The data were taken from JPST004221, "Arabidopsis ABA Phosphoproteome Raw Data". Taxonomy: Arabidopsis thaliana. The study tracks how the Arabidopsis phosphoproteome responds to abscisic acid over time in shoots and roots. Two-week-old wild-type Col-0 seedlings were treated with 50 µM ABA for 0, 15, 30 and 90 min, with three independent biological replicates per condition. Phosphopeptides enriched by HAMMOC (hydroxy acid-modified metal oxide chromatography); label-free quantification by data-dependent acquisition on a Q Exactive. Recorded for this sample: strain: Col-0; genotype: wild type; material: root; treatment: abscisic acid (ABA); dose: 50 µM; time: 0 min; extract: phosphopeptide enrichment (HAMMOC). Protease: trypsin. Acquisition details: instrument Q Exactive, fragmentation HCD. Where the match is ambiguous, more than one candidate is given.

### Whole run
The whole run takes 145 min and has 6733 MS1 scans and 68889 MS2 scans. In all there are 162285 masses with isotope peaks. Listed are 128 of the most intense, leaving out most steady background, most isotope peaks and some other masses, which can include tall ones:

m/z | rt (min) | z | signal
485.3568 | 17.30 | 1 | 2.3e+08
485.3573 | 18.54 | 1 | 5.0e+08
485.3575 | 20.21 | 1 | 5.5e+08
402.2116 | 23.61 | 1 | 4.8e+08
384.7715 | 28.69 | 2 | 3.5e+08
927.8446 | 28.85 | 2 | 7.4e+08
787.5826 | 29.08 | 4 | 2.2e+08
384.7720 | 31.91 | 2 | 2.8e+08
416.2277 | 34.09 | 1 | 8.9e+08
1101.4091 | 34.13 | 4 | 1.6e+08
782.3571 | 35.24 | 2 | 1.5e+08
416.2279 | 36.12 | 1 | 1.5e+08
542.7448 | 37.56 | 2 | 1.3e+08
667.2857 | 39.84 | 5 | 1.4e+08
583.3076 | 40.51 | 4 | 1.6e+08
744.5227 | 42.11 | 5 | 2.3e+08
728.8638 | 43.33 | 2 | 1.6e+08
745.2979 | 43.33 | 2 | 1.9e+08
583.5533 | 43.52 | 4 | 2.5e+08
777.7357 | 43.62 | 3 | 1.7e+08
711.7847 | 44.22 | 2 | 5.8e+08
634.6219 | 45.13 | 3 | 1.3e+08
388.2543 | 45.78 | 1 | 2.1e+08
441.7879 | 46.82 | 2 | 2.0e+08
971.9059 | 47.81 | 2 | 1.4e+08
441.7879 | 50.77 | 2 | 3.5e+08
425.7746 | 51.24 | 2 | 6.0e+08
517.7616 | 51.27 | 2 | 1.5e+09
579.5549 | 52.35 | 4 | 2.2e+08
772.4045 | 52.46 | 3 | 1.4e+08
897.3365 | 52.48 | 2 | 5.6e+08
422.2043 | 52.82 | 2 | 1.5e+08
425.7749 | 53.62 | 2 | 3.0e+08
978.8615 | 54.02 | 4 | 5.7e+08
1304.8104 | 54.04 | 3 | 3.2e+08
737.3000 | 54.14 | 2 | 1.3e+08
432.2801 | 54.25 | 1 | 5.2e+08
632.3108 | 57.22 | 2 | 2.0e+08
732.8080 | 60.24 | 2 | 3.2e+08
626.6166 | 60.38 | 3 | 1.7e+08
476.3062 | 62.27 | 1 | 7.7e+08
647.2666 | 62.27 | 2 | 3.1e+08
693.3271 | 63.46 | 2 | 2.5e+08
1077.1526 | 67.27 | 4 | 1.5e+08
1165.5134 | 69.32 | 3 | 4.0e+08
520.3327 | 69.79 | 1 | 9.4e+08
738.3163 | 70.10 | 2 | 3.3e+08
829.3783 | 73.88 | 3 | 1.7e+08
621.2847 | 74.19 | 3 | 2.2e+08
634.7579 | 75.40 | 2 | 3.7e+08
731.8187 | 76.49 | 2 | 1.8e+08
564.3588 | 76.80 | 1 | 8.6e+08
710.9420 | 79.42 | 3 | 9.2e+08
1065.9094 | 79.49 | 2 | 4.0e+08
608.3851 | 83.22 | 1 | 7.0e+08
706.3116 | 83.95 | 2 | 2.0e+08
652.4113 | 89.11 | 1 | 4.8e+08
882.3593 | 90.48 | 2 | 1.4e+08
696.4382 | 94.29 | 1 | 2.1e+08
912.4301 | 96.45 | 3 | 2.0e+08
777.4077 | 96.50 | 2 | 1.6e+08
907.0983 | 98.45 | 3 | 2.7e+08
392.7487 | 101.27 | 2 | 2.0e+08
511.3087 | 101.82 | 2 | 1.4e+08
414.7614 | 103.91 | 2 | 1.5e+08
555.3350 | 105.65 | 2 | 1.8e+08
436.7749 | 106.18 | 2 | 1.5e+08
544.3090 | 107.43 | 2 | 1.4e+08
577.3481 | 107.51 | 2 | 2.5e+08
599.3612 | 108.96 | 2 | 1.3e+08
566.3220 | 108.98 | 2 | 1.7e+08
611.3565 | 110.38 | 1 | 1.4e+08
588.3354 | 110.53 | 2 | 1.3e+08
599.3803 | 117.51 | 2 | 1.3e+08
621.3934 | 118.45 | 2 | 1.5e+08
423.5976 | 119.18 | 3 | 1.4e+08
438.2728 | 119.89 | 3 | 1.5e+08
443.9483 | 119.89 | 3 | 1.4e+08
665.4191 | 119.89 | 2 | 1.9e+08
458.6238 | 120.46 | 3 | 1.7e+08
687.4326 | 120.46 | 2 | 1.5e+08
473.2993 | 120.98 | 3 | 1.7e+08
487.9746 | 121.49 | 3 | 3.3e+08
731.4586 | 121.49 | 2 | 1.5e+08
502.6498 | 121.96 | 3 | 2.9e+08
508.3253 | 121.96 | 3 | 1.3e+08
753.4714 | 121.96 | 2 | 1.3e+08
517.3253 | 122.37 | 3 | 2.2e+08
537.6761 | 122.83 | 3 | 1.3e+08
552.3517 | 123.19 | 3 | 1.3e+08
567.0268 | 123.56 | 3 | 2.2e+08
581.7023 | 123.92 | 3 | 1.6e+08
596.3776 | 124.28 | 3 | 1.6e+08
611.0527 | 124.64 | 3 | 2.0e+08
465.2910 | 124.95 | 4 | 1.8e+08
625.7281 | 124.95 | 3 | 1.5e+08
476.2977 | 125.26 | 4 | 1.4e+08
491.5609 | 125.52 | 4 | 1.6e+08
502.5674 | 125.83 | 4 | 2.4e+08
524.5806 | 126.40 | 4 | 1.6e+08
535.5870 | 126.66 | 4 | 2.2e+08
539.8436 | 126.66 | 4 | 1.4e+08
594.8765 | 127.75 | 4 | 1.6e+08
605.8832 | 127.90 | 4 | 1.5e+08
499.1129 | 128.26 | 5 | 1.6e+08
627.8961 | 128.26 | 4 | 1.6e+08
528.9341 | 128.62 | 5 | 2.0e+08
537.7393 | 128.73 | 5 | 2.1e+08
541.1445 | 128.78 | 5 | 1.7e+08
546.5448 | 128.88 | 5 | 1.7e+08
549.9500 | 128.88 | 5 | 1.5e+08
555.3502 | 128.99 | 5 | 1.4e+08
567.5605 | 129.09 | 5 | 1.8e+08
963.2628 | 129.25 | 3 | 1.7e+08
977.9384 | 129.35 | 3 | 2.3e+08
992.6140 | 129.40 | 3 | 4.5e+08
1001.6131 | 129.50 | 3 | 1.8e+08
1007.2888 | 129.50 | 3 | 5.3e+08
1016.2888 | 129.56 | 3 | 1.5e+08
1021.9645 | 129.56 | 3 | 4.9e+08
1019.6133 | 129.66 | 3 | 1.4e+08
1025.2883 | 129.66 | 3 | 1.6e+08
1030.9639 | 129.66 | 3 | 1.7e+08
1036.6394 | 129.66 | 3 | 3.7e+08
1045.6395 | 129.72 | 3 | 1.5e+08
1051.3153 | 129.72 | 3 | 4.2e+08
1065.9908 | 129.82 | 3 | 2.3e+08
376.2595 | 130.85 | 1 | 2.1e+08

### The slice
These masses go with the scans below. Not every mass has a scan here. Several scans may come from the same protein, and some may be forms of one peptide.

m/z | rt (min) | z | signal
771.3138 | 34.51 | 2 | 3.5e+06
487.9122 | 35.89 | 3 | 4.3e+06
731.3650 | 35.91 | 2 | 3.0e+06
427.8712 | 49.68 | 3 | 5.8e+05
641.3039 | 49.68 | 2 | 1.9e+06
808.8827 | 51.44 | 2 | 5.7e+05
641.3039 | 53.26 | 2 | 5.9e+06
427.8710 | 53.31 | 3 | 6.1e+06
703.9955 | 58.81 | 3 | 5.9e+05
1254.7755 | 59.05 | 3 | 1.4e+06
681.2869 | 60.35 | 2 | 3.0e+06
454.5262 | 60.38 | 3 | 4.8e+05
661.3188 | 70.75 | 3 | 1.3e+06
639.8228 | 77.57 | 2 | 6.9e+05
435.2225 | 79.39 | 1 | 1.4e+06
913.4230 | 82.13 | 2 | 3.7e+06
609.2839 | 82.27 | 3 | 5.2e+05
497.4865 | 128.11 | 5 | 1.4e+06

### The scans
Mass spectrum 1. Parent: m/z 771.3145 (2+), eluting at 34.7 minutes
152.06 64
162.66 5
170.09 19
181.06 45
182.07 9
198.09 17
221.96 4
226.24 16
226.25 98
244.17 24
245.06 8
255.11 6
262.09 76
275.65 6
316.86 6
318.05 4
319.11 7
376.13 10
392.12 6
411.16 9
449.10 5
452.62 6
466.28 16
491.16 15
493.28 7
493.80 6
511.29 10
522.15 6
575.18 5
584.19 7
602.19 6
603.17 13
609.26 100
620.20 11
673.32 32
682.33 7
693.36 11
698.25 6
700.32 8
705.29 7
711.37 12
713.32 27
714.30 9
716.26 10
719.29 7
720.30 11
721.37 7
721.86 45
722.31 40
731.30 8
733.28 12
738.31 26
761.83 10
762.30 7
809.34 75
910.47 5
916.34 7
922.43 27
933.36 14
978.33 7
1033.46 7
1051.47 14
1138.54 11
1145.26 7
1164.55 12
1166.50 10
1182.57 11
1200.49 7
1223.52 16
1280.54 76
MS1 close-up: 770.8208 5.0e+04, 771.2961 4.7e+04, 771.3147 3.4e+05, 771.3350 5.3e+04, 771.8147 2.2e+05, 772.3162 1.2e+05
Ranked matches: {"NM(ox)GGDEIAEPTS(ph)PK": "98%"}
Source protein: At1g78110 (At1g78110, Q9C9S1)
Peak labels: {"198.09": "b_2-CH4SO", "244.17": "y_2", "245.06": "b_2-NH3", "255.11": "b_3-CH4SO", "262.09": "b_2", "319.11": "b_3", "376.13": "b_4", "411.16": "y_3", "491.16": "b_5", "511.29": "y_5-H3PO4", "602.19": "b_6-H2O", "603.17": "b_6-NH3", "609.26": "y_5", "620.20": "b_6", "705.29": "y_13-H2O²⁺", "711.37": "y_7-H3PO4", "714.30": "y_13²⁺", "716.26": "b_7-NH3", "720.30": "y_6-H2O", "733.28": "b_7", "738.31": "y_6", "762.30": "prec-H2O²⁺", "809.34": "y_7", "916.34": "b_9-NH3", "922.43": "y_8", "933.36": "b_9", "1033.46": "y_9-H2O", "1051.47": "y_9", "1166.50": "y_10", "1182.57": "y_12-H3PO4", "1200.49": "b_12-H3PO4", "1223.52": "y_11", "1280.54": "y_12"}

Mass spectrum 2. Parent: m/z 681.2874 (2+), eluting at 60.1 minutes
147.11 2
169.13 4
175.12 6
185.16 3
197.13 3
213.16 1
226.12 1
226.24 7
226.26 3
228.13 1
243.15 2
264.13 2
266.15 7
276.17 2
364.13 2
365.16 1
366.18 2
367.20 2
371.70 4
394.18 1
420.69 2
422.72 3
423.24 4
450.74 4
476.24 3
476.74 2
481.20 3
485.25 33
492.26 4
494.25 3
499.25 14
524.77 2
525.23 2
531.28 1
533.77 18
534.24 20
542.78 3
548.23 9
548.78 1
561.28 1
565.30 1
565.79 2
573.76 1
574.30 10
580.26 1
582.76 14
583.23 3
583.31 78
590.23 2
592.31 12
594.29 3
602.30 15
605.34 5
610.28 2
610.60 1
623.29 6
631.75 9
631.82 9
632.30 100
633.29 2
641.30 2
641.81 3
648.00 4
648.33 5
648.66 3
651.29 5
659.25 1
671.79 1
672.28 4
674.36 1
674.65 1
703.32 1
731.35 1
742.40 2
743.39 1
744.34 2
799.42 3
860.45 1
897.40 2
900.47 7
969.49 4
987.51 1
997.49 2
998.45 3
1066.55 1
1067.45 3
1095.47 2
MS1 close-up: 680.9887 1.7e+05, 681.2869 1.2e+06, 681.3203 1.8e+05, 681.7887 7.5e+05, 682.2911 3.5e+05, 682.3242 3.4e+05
Ranked matches: {"VPS(ph)TGHLS(ph)FTR": "99%"}
Source protein: Mechanosensitive ion channel protein 9 (MSL9, Q84M97)
Peak labels: {"169.13": "a_2", "175.12": "y_1", "197.13": "b_2", "266.15": "b_3-H3PO4", "276.17": "y_2", "364.13": "b_3", "367.20": "b_4-H3PO4", "371.70": "y_6-H3PO4²⁺", "420.69": "y_6²⁺", "423.24": "y_3", "450.74": "y_8-H3PO4²⁺", "492.26": "y_4-H3PO4", "534.24": "y_9-H3PO4²⁺", "561.28": "b_6-H3PO4", "582.76": "y_10-H3PO4²⁺", "583.23": "y_9²⁺", "590.23": "y_4", "605.34": "y_5-H3PO4", "631.75": "y_10²⁺", "632.30": "prec-H3PO4²⁺", "659.25": "b_6", "672.28": "prec-H2O²⁺", "674.36": "b_7-H3PO4", "703.32": "y_5", "742.40": "y_6-H3PO4", "799.42": "y_7-H3PO4", "897.40": "y_7", "900.47": "y_8-H3PO4", "998.45": "y_8"}

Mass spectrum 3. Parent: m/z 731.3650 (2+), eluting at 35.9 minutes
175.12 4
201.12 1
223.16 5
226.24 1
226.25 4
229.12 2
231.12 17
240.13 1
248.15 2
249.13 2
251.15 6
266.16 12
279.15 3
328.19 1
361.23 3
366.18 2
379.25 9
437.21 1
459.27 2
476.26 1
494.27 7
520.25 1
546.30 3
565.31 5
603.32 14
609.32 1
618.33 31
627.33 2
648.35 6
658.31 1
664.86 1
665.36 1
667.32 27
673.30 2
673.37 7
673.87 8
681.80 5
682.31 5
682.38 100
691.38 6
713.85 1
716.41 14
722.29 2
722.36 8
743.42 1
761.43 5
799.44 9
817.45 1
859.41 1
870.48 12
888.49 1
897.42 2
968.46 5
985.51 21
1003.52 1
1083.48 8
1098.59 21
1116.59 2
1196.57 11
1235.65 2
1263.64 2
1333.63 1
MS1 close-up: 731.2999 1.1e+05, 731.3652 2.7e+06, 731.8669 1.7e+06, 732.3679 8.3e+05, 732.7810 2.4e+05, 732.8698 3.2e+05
Ranked matches: {"KHIDAT(ph)LGSGNLR": "99%"}
Source protein: MOB kinase activator-like 1A (MOB1A, Q9FHI1) (or a close relative)
Peak labels: {"175.12": "y_1", "201.12": "internal ID-CO", "223.16": "internal HI-CO", "229.12": "internal ID", "248.15": "b_2-H2O", "249.13": "b_2-NH3", "251.15": "internal HI", "266.16": "b_2", "361.23": "b_3-H2O", "366.18": "internal HID", "379.25": "b_3", "437.21": "internal HIDA", "459.27": "y_4", "476.26": "b_4-H2O", "494.27": "b_4", "546.30": "y_5", "565.31": "b_5", "603.32": "y_6", "618.33": "y_12-H3PO4²⁺", "648.35": "b_6-H3PO4", "658.31": "y_12-H2O²⁺", "667.32": "y_12²⁺", "682.38": "prec-H3PO4²⁺", "716.41": "y_7", "722.36": "prec-H2O²⁺", "761.43": "b_7-H3PO4", "799.44": "y_8-H3PO4", "859.41": "b_7", "870.48": "y_9-H3PO4", "897.42": "y_8", "968.46": "y_9", "985.51": "y_10-H3PO4", "1083.48": "y_10", "1098.59": "y_11-H3PO4", "1196.57": "y_11", "1235.65": "y_12-H3PO4", "1333.63": "y_12"}

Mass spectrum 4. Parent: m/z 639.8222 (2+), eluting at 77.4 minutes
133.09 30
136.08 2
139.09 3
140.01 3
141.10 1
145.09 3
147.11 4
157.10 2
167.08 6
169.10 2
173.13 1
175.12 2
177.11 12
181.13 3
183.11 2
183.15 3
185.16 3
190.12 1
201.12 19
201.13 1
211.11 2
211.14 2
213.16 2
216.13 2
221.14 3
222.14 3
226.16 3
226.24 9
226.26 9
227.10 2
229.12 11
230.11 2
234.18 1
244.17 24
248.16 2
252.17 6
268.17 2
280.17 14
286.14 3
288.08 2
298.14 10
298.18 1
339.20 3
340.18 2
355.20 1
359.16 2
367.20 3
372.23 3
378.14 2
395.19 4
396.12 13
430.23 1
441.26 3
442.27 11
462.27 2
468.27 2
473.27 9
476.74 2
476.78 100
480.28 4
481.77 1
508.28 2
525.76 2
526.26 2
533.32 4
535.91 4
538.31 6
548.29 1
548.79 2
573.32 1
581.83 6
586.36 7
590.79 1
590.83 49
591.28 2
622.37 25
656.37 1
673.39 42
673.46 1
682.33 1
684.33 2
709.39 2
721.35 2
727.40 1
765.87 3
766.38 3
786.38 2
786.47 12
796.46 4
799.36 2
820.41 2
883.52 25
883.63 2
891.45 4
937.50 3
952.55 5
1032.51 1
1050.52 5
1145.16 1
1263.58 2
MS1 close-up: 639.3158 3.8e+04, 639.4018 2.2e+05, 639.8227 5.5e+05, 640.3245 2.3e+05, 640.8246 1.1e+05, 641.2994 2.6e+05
Ranked matches: {"DLS(ph)PISITQPK": "99%"}
Source protein: Phospholipid-transporting ATPase 2 (ALA2, P98205)
Peak labels: {"147.11": "y_1", "183.15": "internal PI-CO", "201.12": "a_2", "211.11": "b_2-H2O", "211.14": "internal PI", "226.16": "y_2-H2O", "229.12": "b_2", "230.11": "internal TQ", "244.17": "y_2", "280.17": "internal PIS-H2O", "298.14": "b_3-H3PO4", "298.18": "internal PIS", "355.20": "y_3-NH3", "372.23": "y_3", "378.14": "internal LS(ph)P", "395.19": "b_4-H3PO4", "396.12": "b_3", "430.23": "internal SITQ", "442.27": "y_8²⁺", "473.27": "y_4", "476.78": "y_9-H3PO4²⁺", "508.28": "b_5-H3PO4", "525.76": "y_9²⁺", "533.32": "y_10-H3PO4²⁺", "586.36": "y_5", "590.83": "prec-H3PO4²⁺", "673.39": "y_6", "786.47": "y_7", "883.52": "y_8", "937.50": "b_9-H3PO4", "952.55": "y_9-H3PO4", "1032.51": "y_9-H2O", "1050.52": "y_9"}

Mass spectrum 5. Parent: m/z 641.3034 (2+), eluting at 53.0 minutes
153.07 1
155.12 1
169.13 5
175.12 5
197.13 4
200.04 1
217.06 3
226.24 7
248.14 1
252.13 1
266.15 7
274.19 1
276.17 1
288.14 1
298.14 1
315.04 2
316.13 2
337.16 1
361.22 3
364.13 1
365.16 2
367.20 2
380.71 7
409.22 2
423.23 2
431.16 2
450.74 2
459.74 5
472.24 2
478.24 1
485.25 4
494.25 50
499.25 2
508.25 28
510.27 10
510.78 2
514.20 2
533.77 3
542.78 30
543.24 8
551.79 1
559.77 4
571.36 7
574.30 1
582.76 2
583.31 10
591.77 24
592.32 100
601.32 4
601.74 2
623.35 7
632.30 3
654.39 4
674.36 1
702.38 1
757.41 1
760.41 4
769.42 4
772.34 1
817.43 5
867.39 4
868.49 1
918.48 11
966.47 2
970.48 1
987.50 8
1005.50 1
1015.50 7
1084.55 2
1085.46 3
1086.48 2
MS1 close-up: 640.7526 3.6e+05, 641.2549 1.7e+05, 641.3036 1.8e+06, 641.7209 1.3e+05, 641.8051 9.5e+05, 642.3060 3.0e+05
Relative to scan 2, the neutral mass is about 79.97 Da lighter. Recurring here: scan 2's b_2, b_3, y_1, y_2 and y_3. Shifted by that mass, divided by the ion's charge: that scan's y_4 to 510.27, y_5 to 623.35, y_6²⁺ to 380.71, y_7 to 817.43, y_8 to 918.48.
Ranked matches: {"VPS(ph)TGHLSFTR": "99%"}
Source protein: Mechanosensitive ion channel protein 9 (MSL9, Q84M97)
Peak labels: {"169.13": "a_2", "175.12": "y_1", "197.13": "b_2", "266.15": "b_3-H3PO4", "276.17": "y_2", "364.13": "b_3", "367.20": "b_4-H3PO4", "380.71": "y_6²⁺", "409.22": "y_7²⁺", "423.23": "y_3", "450.74": "y_8-H2O²⁺", "459.74": "y_8²⁺", "485.25": "internal HLSF", "494.25": "y_9-H3PO4²⁺", "510.27": "y_4", "542.78": "y_10-H3PO4²⁺", "543.24": "y_9²⁺", "582.76": "y_10-H2O²⁺", "591.77": "y_10²⁺", "592.32": "prec-H3PO4²⁺", "623.35": "y_5", "632.30": "prec-H2O²⁺", "674.36": "b_7-H3PO4", "760.41": "y_6", "772.34": "b_7", "817.43": "y_7", "918.48": "y_8", "987.50": "y_9-H3PO4", "1084.55": "y_10-H3PO4"}

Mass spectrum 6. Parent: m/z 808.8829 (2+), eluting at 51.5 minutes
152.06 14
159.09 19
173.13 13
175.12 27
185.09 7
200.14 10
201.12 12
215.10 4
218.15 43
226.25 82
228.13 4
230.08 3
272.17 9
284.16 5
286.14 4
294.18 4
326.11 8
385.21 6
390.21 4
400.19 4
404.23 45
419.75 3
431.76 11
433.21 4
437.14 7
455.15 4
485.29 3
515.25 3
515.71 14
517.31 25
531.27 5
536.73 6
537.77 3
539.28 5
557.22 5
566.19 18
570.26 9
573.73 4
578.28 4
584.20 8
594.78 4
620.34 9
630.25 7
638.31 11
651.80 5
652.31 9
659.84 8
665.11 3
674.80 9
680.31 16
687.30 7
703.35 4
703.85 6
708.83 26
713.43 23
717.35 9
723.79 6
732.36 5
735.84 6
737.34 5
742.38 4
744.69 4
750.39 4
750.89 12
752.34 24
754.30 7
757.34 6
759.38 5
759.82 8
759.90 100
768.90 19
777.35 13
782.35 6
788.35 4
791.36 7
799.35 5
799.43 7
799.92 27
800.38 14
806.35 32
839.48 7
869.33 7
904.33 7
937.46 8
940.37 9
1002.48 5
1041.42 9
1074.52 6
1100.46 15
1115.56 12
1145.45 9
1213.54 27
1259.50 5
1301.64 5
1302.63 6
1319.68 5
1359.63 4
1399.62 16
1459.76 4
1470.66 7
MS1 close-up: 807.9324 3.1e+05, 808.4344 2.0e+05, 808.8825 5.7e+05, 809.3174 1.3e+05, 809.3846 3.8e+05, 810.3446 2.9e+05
Ranked matches: {"LSGGGGGGHGS(ph)PVLWAK": "99%"}
Source protein: At1g78110 (At1g78110, Q9C9S1)
Peak labels: {"159.09": "immonium W", "173.13": "a_2", "200.14": "y_2-H2O", "201.12": "b_2", "218.15": "y_2", "404.23": "y_3", "517.31": "y_4", "537.77": "y_9²⁺", "594.78": "y_11²⁺", "651.80": "y_13²⁺", "659.84": "y_15-H3PO4²⁺", "680.31": "b_9", "703.35": "y_16-H3PO4²⁺", "703.85": "y_16-H3PO4²⁺ 13C", "708.83": "y_15²⁺", "713.43": "y_6", "735.84": "b_16²⁺", "737.34": "b_10", "752.34": "y_16²⁺", "759.90": "prec-H3PO4²⁺", "800.38": "prec-NH3²⁺", "806.35": "b_11-H3PO4", "839.48": "y_8-H3PO4", "904.33": "b_11", "937.46": "y_8", "1002.48": "b_13-H3PO4", "1074.52": "y_9", "1100.46": "b_13", "1115.56": "b_14-H3PO4", "1213.54": "b_14", "1301.64": "b_15-H3PO4", "1359.63": "y_14", "1399.62": "b_15", "1470.66": "b_16"}

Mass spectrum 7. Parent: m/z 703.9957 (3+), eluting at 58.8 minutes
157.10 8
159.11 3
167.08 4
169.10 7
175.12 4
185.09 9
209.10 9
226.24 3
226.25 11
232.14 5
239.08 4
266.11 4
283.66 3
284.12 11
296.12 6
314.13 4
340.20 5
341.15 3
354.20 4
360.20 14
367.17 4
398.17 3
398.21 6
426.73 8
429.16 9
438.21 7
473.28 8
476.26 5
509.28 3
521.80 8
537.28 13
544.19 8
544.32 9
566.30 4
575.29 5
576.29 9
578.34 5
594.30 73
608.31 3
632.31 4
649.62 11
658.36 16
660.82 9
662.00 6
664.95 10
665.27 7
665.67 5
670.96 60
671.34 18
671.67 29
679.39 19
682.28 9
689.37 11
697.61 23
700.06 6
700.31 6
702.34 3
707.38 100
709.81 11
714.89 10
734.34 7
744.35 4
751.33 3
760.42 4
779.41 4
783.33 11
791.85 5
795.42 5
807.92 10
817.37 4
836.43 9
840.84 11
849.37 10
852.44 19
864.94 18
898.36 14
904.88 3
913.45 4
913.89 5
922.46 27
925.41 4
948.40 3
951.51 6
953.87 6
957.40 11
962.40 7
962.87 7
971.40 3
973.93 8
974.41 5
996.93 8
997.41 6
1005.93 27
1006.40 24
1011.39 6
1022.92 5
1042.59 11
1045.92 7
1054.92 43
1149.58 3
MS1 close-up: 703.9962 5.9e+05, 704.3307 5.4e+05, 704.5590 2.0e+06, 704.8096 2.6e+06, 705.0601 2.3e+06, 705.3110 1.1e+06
Ranked matches: {"S(ph)VDGGGESADLPGKGETINVK": "90%"}
Source protein: Ras-related protein RABA1a (RABA1A, P28185)
Peak labels: {"169.10": "b_2-H3PO4", "239.08": "a_2", "284.12": "b_3-H3PO4", "341.15": "b_4-H3PO4", "398.17": "b_5-H3PO4", "521.80": "y_10²⁺", "578.34": "y_11²⁺", "671.34": "prec-H3PO4³⁺", "671.67": "prec-H3PO4³⁺ 13C", "714.89": "y_14²⁺", "760.42": "y_7", "779.41": "y_15²⁺", "807.92": "y_16²⁺", "836.43": "y_17²⁺", "864.94": "y_18²⁺", "913.45": "y_19-H2O²⁺", "922.46": "y_19²⁺", "1042.59": "y_10"}

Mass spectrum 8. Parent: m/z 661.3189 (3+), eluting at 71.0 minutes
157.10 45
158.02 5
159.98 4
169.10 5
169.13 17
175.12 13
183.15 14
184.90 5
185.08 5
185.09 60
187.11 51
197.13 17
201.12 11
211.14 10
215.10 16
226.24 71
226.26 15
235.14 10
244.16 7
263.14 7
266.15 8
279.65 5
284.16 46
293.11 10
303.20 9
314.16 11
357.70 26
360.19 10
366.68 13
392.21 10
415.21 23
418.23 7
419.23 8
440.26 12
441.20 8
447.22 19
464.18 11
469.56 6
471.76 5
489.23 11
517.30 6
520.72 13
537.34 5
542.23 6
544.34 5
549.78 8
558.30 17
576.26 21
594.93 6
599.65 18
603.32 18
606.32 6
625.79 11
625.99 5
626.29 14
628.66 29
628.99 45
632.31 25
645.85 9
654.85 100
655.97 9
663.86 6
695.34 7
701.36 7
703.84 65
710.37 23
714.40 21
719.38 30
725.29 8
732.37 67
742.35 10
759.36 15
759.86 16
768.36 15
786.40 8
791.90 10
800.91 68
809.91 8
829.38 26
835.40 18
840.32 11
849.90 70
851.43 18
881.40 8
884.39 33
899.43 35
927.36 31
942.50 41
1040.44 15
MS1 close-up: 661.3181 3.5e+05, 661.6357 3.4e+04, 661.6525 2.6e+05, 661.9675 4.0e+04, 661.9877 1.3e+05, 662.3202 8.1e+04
Ranked matches: {"SPVYEPLLSDS(ph)PNATRR": "98%"}
Source protein: Phospholipid-transporting ATPase 2 (ALA2, P98205)
Peak labels: {"157.10": "a_2", "169.13": "internal PV-CO", "175.12": "y_1", "183.15": "internal PL-CO", "185.09": "b_2", "197.13": "internal PV", "201.12": "internal LS", "211.14": "internal PL", "235.14": "internal VY-CO", "263.14": "internal VY", "266.15": "b_3-H2O", "284.16": "b_3", "293.11": "internal YE", "357.70": "y_6²⁺", "360.19": "internal PVY", "392.21": "y_7-H3PO4²⁺", "419.23": "a_4", "441.20": "y_7²⁺", "447.22": "b_4", "489.23": "internal PVYE", "542.23": "y_9²⁺", "549.78": "y_10-H3PO4²⁺", "576.26": "b_5", "628.66": "prec-H3PO4³⁺", "628.99": "prec-H3PO4³⁺ 13C", "654.85": "y_12-H3PO4²⁺", "695.34": "y_12-NH3²⁺", "703.84": "y_12²⁺", "714.40": "y_6", "719.38": "y_13-H3PO4²⁺", "759.36": "y_13-H2O²⁺", "759.86": "y_13-NH3²⁺", "768.36": "y_13²⁺", "786.40": "b_7", "800.91": "y_14-H3PO4²⁺", "849.90": "y_14²⁺", "881.40": "y_7", "899.43": "y_15²⁺"}

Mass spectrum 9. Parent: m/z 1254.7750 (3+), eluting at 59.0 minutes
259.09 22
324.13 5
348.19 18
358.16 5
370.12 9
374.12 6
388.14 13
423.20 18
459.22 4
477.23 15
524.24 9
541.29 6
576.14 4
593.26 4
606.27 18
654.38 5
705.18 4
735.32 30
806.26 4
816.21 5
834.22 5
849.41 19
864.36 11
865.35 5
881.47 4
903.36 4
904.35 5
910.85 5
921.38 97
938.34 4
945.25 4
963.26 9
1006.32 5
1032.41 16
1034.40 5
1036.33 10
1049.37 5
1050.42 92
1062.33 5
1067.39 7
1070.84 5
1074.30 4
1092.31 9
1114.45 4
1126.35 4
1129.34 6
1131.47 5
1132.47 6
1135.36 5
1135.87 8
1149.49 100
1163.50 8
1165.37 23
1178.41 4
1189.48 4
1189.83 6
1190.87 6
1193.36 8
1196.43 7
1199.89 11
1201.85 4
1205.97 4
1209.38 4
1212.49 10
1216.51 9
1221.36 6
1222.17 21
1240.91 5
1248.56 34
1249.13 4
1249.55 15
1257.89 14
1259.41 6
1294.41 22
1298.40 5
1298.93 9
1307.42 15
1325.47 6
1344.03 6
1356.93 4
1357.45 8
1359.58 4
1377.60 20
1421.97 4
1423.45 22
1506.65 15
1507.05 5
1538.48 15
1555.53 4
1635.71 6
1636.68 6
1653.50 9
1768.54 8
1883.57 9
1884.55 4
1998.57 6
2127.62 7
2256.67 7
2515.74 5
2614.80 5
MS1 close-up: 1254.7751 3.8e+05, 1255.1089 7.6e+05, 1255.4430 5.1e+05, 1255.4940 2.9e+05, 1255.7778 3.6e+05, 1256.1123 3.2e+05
Ranked matches: {"HADVTS(ph)DDDEEEDDDDDEEEEVVEGEEEENSK": "95%"}
Source protein: At1g78110 (At1g78110, Q9C9S1)
Peak labels: {"259.09": "internal EE", "324.13": "b_3", "348.19": "y_3", "358.16": "internal EEV", "370.12": "internal EEE-H2O", "374.12": "internal DEE", "388.14": "internal EEE", "423.20": "b_4", "459.22": "y_4-H2O", "477.23": "y_4", "524.24": "b_5", "593.26": "b_6-H3PO4", "606.27": "y_5", "735.32": "y_6", "806.26": "b_7", "864.36": "y_7", "903.36": "y_8-H2O", "904.35": "y_8-NH3", "921.38": "y_8", "938.34": "b_9-H3PO4", "1032.41": "y_9-H2O", "1036.33": "b_9", "1050.42": "y_9", "1067.39": "b_10-H3PO4", "1131.47": "y_10-H2O", "1132.47": "y_10-NH3", "1149.49": "y_10", "1165.37": "b_10", "1193.36": "b_20²⁺", "1196.43": "b_11-H3PO4", "1248.56": "y_11", "1257.89": "b_21²⁺", "1294.41": "b_11", "1298.40": "b_22-H2O²⁺", "1307.42": "b_22²⁺", "1325.47": "b_12-H3PO4", "1359.58": "y_12-H2O", "1377.60": "y_12", "1423.45": "b_12", "1506.65": "y_13", "1538.48": "b_13", "1555.53": "b_14-H3PO4", "1635.71": "y_14", "1653.50": "b_14", "1768.54": "b_15", "1883.57": "b_16", "1998.57": "b_17", "2127.62": "b_18", "2256.67": "b_19"}

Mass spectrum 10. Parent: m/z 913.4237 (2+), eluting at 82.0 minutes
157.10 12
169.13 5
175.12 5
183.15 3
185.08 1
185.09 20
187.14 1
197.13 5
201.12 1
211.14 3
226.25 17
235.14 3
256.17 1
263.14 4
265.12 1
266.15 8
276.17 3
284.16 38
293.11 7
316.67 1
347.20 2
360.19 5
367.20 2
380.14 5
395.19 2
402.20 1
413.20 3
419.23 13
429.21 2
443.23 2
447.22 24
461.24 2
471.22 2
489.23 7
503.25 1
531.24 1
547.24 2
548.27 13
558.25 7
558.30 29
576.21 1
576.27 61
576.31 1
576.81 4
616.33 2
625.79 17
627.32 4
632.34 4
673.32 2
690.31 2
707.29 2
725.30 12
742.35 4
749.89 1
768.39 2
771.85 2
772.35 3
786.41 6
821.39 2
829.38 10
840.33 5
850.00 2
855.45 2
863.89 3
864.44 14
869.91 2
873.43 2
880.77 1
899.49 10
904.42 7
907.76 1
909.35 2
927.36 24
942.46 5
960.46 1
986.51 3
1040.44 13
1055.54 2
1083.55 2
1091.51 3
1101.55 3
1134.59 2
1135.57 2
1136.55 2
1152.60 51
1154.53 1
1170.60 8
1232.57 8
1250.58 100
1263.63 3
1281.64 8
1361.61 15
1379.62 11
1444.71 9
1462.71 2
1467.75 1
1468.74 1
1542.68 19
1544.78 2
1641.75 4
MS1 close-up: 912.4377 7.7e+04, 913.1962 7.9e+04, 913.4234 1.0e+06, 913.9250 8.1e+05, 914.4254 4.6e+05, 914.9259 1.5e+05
Compared with scan 8, this peptide measures about 156.10 Da lighter. The peaks in common include that scan's b_2, b_3, b_4, b_5, b_7 and y_1. Shifted by that mass, divided by the ion's charge: that scan's y_6 to 558.30 (y_5 here), y_7 to 725.30 (y_6 here), y_12²⁺ to 625.79 (y_11²⁺ here), y_13²⁺ to 690.31 (y_12²⁺ here), y_14²⁺ to 771.85 (y_13²⁺ here).
Ranked matches: {"SPVYEPLLSDS(ph)PNATR": "99%"}
Source protein: Phospholipid-transporting ATPase 2 (ALA2, P98205)
Peak labels: {"157.10": "a_2", "169.13": "internal PV-CO", "175.12": "y_1", "183.15": "internal PL-CO", "185.09": "b_2", "197.13": "internal PV", "201.12": "internal LS", "211.14": "internal PL", "235.14": "internal VY-CO", "256.17": "a_3", "263.14": "internal VY", "265.12": "internal YE-CO", "266.15": "b_3-H2O", "276.17": "y_2", "284.16": "b_3", "293.11": "internal YE", "347.20": "y_3", "360.19": "internal PVY", "419.23": "a_4", "429.21": "b_4-H2O", "447.22": "b_4", "461.24": "y_4", "489.23": "internal PVYE", "503.25": "internal YEPL", "548.27": "a_5", "558.25": "b_5-H2O", "558.30": "y_5", "576.27": "b_5", "576.81": "y_11-H3PO4²⁺", "625.79": "y_11²⁺", "627.32": "y_6-H3PO4", "673.32": "b_6", "690.31": "y_12²⁺", "707.29": "y_6-H2O", "725.30": "y_6", "742.35": "y_7-H3PO4", "768.39": "b_7-H2O", "771.85": "y_13²⁺", "772.35": "y_13²⁺ 13C", "786.41": "b_7", "829.38": "y_8-H3PO4", "840.33": "y_7", "864.44": "prec-H3PO4²⁺", "869.91": "y_15²⁺", "899.49": "b_8", "904.42": "prec-H2O²⁺", "909.35": "y_8-H2O", "927.36": "y_8", "942.46": "y_9-H3PO4", "1040.44": "y_9", "1055.54": "y_10-H3PO4", "1083.55": "b_10-H2O", "1101.55": "b_10", "1152.60": "y_11-H3PO4", "1232.57": "y_11-H2O", "1250.58": "y_11", "1281.64": "y_12-H3PO4", "1361.61": "y_12-H2O", "1379.62": "y_12", "1444.71": "y_13-H3PO4", "1542.68": "y_13", "1641.75": "y_14"}

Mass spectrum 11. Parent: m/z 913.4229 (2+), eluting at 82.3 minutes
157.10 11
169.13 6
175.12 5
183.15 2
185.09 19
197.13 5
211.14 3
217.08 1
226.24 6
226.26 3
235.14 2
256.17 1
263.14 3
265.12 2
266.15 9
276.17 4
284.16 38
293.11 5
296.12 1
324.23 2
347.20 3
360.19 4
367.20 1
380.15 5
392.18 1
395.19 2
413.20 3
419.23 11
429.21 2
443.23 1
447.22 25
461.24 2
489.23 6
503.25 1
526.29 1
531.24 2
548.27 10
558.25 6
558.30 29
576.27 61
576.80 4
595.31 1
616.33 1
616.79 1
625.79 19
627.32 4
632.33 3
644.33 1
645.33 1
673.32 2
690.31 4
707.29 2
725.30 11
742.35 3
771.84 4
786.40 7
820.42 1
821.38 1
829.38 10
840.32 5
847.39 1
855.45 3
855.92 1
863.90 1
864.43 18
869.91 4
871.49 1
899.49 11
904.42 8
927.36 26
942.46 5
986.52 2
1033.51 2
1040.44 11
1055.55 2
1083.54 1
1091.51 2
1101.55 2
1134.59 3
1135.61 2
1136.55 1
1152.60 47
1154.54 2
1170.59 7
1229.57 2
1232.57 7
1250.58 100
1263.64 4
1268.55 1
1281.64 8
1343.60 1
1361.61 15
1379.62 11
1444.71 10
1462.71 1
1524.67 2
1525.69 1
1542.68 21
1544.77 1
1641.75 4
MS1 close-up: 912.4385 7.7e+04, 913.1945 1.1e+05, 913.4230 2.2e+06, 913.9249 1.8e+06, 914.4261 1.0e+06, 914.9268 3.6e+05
The same precursor as scan 10 and at about the same time. Shared peaks include that scan's y_11, y_11²⁺, y_12, y_12²⁺, y_13, y_13²⁺, y_14 and y_15²⁺.
Ranked matches: {"SPVYEPLLSDS(ph)PNATR": "99%"}
Source protein: Phospholipid-transporting ATPase 2 (ALA2, P98205)
Peak labels: {"157.10": "a_2", "169.13": "internal PV-CO", "175.12": "y_1", "183.15": "internal PL-CO", "185.09": "b_2", "197.13": "internal PV", "211.14": "internal PL", "235.14": "internal VY-CO", "256.17": "a_3", "263.14": "internal VY", "265.12": "internal YE-CO", "266.15": "b_3-H2O", "276.17": "y_2", "284.16": "b_3", "293.11": "internal YE", "324.23": "internal PLL", "347.20": "y_3", "360.19": "internal PVY", "392.18": "internal VYE", "419.23": "a_4", "429.21": "b_4-H2O", "447.22": "b_4", "461.24": "y_4", "489.23": "internal PVYE", "503.25": "internal YEPL", "526.29": "internal PLLSD", "548.27": "a_5", "558.25": "b_5-H2O", "558.30": "y_5", "576.27": "b_5", "576.80": "y_11-H3PO4²⁺", "616.79": "y_11-H2O²⁺", "625.79": "y_11²⁺", "627.32": "y_6-H3PO4", "673.32": "b_6", "690.31": "y_12²⁺", "707.29": "y_6-H2O", "725.30": "y_6", "742.35": "y_7-H3PO4", "771.84": "y_13²⁺", "786.40": "b_7", "821.38": "y_14²⁺", "829.38": "y_8-H3PO4", "840.32": "y_7", "864.43": "prec-H3PO4²⁺", "869.91": "y_15²⁺", "871.49": "a_8", "899.49": "b_8", "904.42": "prec-H2O²⁺", "927.36": "y_8", "942.46": "y_9-H3PO4", "986.52": "b_9", "1040.44": "y_9", "1055.55": "y_10-H3PO4", "1083.54": "b_10-H2O", "1101.55": "b_10", "1152.60": "y_11-H3PO4", "1232.57": "y_11-H2O", "1250.58": "y_11", "1268.55": "b_11", "1281.64": "y_12-H3PO4", "1361.61": "y_12-H2O", "1379.62": "y_12", "1444.71": "y_13-H3PO4", "1524.67": "y_13-H2O", "1542.68": "y_13", "1641.75": "y_14"}

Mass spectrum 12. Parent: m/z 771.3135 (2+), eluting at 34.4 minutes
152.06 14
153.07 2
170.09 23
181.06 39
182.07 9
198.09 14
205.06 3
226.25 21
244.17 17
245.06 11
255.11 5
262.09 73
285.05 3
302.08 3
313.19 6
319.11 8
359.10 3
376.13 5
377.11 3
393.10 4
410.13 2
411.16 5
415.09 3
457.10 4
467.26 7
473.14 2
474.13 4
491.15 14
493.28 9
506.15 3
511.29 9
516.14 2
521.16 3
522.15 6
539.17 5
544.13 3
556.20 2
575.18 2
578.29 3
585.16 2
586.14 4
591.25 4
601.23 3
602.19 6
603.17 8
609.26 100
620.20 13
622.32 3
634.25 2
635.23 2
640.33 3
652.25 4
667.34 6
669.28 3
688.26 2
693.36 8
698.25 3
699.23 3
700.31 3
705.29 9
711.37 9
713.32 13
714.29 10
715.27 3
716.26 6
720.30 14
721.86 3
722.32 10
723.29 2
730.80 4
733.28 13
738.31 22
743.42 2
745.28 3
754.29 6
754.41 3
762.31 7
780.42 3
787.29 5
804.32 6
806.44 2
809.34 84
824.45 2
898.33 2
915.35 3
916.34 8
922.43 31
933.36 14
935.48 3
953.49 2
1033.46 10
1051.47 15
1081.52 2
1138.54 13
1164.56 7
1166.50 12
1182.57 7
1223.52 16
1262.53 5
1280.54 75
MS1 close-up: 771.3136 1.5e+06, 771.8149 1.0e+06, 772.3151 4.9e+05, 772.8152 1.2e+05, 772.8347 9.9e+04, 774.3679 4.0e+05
The same precursor as scan 1 and at about the same time. The peaks in common include that scan's y_6, y_7, y_8, y_9, y_10, y_11, y_12 and y_13²⁺.
Ranked matches: {"NM(ox)GGDEIAEPTS(ph)PK": "99%"}
Source protein: At1g78110 (At1g78110, Q9C9S1)
Peak labels: {"198.09": "b_2-CH4SO", "205.06": "internal M(ox)G", "244.17": "y_2", "245.06": "b_2-NH3", "255.11": "b_3-CH4SO", "262.09": "b_2", "302.08": "b_3-NH3", "313.19": "y_3-H3PO4", "319.11": "b_3", "359.10": "b_4-NH3", "376.13": "b_4", "377.11": "internal M(ox)GGD", "411.16": "y_3", "473.14": "b_5-H2O", "474.13": "b_5-NH3", "491.15": "b_5", "511.29": "y_5-H3PO4", "556.20": "b_6-CH4SO", "591.25": "y_5-H2O", "602.19": "b_6-H2O", "603.17": "b_6-NH3", "609.26": "y_5", "620.20": "b_6", "640.33": "y_6-H3PO4", "669.28": "b_7-CH4SO", "705.29": "y_13-H2O²⁺", "711.37": "y_7-H3PO4", "714.29": "y_13²⁺", "715.27": "b_7-H2O", "716.26": "b_7-NH3", "720.30": "y_6-H2O", "733.28": "b_7", "738.31": "y_6", "762.31": "prec-H2O²⁺", "787.29": "b_8-NH3", "804.32": "b_8", "809.34": "y_7", "824.45": "y_8-H3PO4", "915.35": "b_9-H2O", "916.34": "b_9-NH3", "922.43": "y_8", "933.36": "b_9", "953.49": "y_9-H3PO4", "1033.46": "y_9-H2O", "1051.47": "y_9", "1166.50": "y_10", "1182.57": "y_12-H3PO4", "1223.52": "y_11", "1262.53": "y_12-H2O", "1280.54": "y_12"}

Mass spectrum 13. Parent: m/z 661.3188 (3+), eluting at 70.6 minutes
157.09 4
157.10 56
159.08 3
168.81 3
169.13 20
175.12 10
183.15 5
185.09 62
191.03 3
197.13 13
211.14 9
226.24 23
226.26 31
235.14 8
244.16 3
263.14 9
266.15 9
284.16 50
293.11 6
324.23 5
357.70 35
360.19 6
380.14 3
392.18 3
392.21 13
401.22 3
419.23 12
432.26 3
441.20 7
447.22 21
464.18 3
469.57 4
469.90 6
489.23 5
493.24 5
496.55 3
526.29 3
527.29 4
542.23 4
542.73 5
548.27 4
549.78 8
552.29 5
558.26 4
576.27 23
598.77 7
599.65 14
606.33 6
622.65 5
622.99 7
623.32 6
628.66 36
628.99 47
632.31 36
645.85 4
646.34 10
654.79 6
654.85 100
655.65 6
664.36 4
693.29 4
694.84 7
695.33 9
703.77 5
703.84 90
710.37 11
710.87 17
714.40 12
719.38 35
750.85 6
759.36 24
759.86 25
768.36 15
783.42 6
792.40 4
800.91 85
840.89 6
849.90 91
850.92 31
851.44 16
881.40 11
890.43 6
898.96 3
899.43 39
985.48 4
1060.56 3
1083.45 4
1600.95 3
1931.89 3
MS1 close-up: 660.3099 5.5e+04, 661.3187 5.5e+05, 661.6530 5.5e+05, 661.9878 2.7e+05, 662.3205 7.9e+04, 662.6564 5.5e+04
The same precursor as scan 8 and at about the same time. Recurring here: that scan's y_6²⁺, y_7, y_7²⁺, y_9²⁺, y_12²⁺, y_13²⁺, y_14²⁺ and y_15²⁺.
Ranked matches: {"SPVYEPLLSDS(ph)PNATRR": "99%"}
Source protein: Phospholipid-transporting ATPase 2 (ALA2, P98205)
Peak labels: {"157.10": "a_2", "169.13": "internal PV-CO", "175.12": "y_1", "183.15": "internal PL-CO", "185.09": "b_2", "197.13": "internal PV", "211.14": "internal PL", "235.14": "internal VY-CO", "263.14": "internal VY", "266.15": "b_3-H2O", "284.16": "b_3", "293.11": "internal YE", "324.23": "internal PLL", "357.70": "y_6²⁺", "360.19": "internal PVY", "392.18": "internal VYE", "392.21": "y_7-H3PO4²⁺", "419.23": "a_4", "441.20": "y_7²⁺", "447.22": "b_4", "489.23": "internal PVYE", "493.24": "y_9-H3PO4²⁺", "526.29": "internal PLLSD", "542.23": "y_9²⁺", "542.73": "y_9²⁺ 13C", "549.78": "y_10-H3PO4²⁺", "558.26": "b_5-H2O", "576.27": "b_5", "598.77": "y_10²⁺", "606.33": "y_11-H3PO4²⁺", "628.66": "prec-H3PO4³⁺", "628.99": "prec-H3PO4³⁺ 13C", "632.31": "y_16³⁺", "654.85": "y_12-H3PO4²⁺", "694.84": "y_12-H2O²⁺", "695.33": "y_12-NH3²⁺", "703.84": "y_12²⁺", "714.40": "y_6", "719.38": "y_13-H3PO4²⁺", "759.36": "y_13-H2O²⁺", "759.86": "y_13-H2O²⁺ 13C", "768.36": "y_13²⁺", "783.42": "y_7-H3PO4", "800.91": "y_14-H3PO4²⁺", "840.89": "y_14-H2O²⁺", "849.90": "y_14²⁺", "881.40": "y_7", "890.43": "y_15-H2O²⁺", "899.43": "y_15²⁺", "985.48": "y_9-H3PO4", "1083.45": "y_9"}

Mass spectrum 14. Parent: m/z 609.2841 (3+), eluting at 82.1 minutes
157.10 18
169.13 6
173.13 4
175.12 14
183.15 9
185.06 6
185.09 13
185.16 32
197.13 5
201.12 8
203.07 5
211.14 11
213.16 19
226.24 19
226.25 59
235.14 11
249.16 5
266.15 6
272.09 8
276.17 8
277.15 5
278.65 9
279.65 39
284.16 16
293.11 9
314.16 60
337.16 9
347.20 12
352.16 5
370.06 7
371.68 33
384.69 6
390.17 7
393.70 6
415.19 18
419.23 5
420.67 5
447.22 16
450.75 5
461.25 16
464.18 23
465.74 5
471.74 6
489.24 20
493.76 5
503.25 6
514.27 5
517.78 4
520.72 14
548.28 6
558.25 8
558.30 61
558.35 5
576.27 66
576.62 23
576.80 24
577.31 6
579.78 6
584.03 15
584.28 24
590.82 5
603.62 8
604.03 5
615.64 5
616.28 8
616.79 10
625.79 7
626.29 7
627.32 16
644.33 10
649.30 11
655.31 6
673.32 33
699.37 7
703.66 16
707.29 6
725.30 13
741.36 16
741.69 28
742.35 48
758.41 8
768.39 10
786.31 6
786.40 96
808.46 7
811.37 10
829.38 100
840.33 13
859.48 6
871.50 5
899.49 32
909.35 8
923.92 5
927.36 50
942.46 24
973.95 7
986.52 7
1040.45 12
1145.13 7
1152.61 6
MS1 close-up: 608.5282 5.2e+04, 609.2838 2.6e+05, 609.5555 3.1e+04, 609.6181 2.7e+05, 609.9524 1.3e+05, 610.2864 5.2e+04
Same neutral mass as scan 11, at another charge and at about the same time. Shared peaks include that scan's y_3, y_4, y_5, y_6, y_7, y_8, y_9 and y_11²⁺.
Ranked matches: {"SPVYEPLLSDS(ph)PNATR": "99%"}
Source protein: Phospholipid-transporting ATPase 2 (ALA2, P98205)
Peak labels: {"157.10": "a_2", "169.13": "internal PV-CO", "173.13": "internal LS-CO", "175.12": "y_1", "183.15": "internal PL-CO", "185.06": "internal SD-H2O", "185.09": "b_2", "197.13": "internal PV", "201.12": "internal LS", "203.07": "internal SD", "211.14": "internal PL", "266.15": "b_3-H2O", "276.17": "y_2", "279.65": "y_5²⁺", "284.16": "b_3", "293.11": "internal YE", "314.16": "y_6-H3PO4²⁺", "347.20": "y_3", "370.06": "internal SDS(ph)", "371.68": "y_7-H3PO4²⁺", "390.17": "internal YEP", "415.19": "y_8-H3PO4²⁺", "419.23": "a_4", "420.67": "y_7²⁺", "447.22": "b_4", "461.25": "y_4", "464.18": "y_8²⁺", "471.74": "y_9-H3PO4²⁺", "489.24": "internal PVYE", "503.25": "internal YEPL", "520.72": "y_9²⁺", "548.28": "a_5", "558.25": "b_5-H2O", "558.30": "y_5", "576.27": "b_5", "576.62": "prec-H3PO4³⁺", "576.80": "y_11-H3PO4²⁺", "616.79": "y_11-H2O²⁺", "625.79": "y_11²⁺", "626.29": "y_11²⁺ 13C", "627.32": "y_6-H3PO4", "655.31": "b_6-H2O", "673.32": "b_6", "699.37": "internal PVYEPL", "707.29": "y_6-H2O", "725.30": "y_6", "742.35": "y_7-H3PO4", "758.41": "a_7", "768.39": "b_7-H2O", "786.40": "b_7", "829.38": "y_8-H3PO4", "840.33": "y_7", "899.49": "b_8", "909.35": "y_8-H2O", "927.36": "y_8", "942.46": "y_9-H3PO4", "986.52": "b_9", "1040.45": "y_9", "1152.61": "y_11-H3PO4"}

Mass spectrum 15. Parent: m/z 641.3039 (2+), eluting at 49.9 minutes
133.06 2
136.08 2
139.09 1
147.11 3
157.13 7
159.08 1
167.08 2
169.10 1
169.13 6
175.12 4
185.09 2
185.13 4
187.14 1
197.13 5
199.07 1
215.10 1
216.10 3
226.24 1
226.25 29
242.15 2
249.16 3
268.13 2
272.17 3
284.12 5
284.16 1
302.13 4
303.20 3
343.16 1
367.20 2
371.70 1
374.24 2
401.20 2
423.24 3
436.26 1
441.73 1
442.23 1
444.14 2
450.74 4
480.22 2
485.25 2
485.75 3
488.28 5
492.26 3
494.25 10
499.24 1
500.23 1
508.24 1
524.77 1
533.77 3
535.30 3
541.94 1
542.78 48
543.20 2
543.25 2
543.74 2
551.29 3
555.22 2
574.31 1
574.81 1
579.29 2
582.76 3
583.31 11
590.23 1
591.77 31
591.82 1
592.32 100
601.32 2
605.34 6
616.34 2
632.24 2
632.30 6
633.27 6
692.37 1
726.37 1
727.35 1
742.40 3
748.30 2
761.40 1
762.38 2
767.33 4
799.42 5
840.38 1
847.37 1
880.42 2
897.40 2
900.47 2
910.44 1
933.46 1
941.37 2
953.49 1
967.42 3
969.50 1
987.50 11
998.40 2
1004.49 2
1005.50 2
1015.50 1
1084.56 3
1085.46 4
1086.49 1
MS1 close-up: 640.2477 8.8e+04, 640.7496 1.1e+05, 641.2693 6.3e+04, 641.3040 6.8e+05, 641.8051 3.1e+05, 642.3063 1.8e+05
The same precursor as scan 5, but 3 min earlier. A modification may sit on another residue here, which would move the fragments between the two sites. Shared peaks include scan 5's b_2, y_1, y_3, y_9²⁺ and y_10²⁺.
Ranked matches: {"VPSTGHLS(ph)FTR": "98%"}
Source protein: Mechanosensitive ion channel protein 9 (MSL9, Q84M97)
Peak labels: {"159.08": "internal TG", "167.08": "internal PS-H2O", "169.13": "a_2", "175.12": "y_1", "185.09": "internal PS", "197.13": "b_2", "284.16": "b_3", "343.16": "y_5-H2O²⁺", "367.20": "b_4-H2O", "371.70": "y_6-H3PO4²⁺", "423.24": "y_3", "442.23": "b_5", "450.74": "y_8-H3PO4²⁺", "492.26": "y_4-H3PO4", "494.25": "y_9-H3PO4²⁺", "542.78": "y_10-H3PO4²⁺", "543.25": "y_9²⁺", "543.74": "y_9²⁺ 13C", "579.29": "b_6", "582.76": "y_10-H2O²⁺", "590.23": "y_4", "591.77": "y_10²⁺", "592.32": "prec-H3PO4²⁺", "605.34": "y_5-H3PO4", "632.30": "prec-H2O²⁺", "692.37": "b_7", "742.40": "y_6-H3PO4", "761.40": "b_8-H3PO4", "799.42": "y_7-H3PO4", "840.38": "y_6", "897.40": "y_7", "900.47": "y_8-H3PO4", "987.50": "y_9-H3PO4", "1084.56": "y_10-H3PO4", "1085.46": "y_9"}

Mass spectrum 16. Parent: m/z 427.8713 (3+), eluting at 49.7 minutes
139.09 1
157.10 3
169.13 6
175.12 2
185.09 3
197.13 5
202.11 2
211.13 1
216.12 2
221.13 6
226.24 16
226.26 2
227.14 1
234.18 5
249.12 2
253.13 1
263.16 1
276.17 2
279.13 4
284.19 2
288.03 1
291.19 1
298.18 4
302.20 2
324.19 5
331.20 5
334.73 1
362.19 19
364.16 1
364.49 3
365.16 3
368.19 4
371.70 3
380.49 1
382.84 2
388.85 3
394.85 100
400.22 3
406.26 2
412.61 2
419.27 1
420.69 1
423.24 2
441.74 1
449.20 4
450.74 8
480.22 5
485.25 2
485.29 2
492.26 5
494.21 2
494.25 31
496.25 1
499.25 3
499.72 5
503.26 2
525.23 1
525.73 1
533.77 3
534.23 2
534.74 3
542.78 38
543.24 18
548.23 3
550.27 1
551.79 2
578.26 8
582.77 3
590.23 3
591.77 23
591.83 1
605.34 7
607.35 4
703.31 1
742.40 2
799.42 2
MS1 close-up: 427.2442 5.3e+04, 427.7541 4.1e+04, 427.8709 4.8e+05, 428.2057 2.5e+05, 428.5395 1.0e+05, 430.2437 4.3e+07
Same neutral mass as scan 5, in a different charge state, but 3 min earlier. A modification may sit on another residue here, which would move the fragments between the two sites. Recurring here: that scan's b_2, y_1, y_2, y_3, y_9²⁺ and y_10²⁺.
Ranked matches: {"VPSTGHLS(ph)FTR": "98%"}
Source protein: Mechanosensitive ion channel protein 9 (MSL9, Q84M97)
Peak labels: {"157.10": "internal PS-CO", "169.13": "a_2", "175.12": "y_1", "185.09": "internal PS", "197.13": "b_2", "221.13": "internal FT-CO", "249.12": "internal FT", "276.17": "y_2", "371.70": "y_6-H3PO4²⁺", "394.85": "y_10³⁺", "400.22": "y_7-H3PO4²⁺", "420.69": "y_6²⁺", "423.24": "y_3", "449.20": "y_7²⁺", "450.74": "y_8-H3PO4²⁺", "480.22": "internal PSTGH", "492.26": "y_4-H3PO4", "494.25": "y_9-H3PO4²⁺", "499.72": "y_8²⁺", "534.23": "y_9-H2O²⁺", "542.78": "y_10-H3PO4²⁺", "543.24": "y_9²⁺", "582.77": "y_10-H2O²⁺", "590.23": "y_4", "591.77": "y_10²⁺", "605.34": "y_5-H3PO4", "703.31": "y_5", "742.40": "y_6-H3PO4", "799.42": "y_7-H3PO4"}

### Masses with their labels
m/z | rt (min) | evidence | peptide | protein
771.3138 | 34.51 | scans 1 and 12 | NM(ox)GGDEIAEPTS(ph)PK | At1g78110 (Q9C9S1)
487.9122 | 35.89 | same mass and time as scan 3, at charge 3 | KHIDAT(ph)LGSGNLR | MOB1A (or a close relative)
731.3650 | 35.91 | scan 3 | KHIDAT(ph)LGSGNLR | MOB1A (or a close relative)
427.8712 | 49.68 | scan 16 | VPSTGHLS(ph)FTR | MSL9
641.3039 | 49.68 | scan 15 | VPSTGHLS(ph)FTR | MSL9
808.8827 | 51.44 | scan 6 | LSGGGGGGHGS(ph)PVLWAK | At1g78110 (Q9C9S1)
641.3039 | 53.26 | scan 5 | VPS(ph)TGHLSFTR | MSL9
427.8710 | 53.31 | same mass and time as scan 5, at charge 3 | VPS(ph)TGHLSFTR | MSL9
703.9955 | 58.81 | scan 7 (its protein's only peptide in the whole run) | S(ph)VDGGGESADLPGKGETINVK | RABA1A (rests on one peptide)
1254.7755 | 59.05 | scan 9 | HADVTS(ph)DDDEEEDDDDDEEEEVVEGEEEENSK | At1g78110 (Q9C9S1)
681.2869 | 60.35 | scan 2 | VPS(ph)TGHLS(ph)FTR | MSL9
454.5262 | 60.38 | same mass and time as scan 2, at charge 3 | VPS(ph)TGHLS(ph)FTR | MSL9
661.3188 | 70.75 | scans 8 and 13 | SPVYEPLLSDS(ph)PNATRR | ALA2
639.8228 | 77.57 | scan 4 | DLS(ph)PISITQPK | ALA2
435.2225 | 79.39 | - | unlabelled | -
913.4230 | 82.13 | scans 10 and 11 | SPVYEPLLSDS(ph)PNATR | ALA2
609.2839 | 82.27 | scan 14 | SPVYEPLLSDS(ph)PNATR | ALA2
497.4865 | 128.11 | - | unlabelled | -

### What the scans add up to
- Scans 1, 6, 9 and 12: 3 peptides of At1g78110 (At1g78110, Q9C9S1). These scans cover residues 61-77, 83-96 and 165-196 of its 342 residues.
- Scans 4, 8, 10, 11, 13 and 14: 3 peptides of Phospholipid-transporting ATPase 2 (ALA2, P98205). These scans cover residues 1048-1058 and 1061-1077 of its 1107 residues.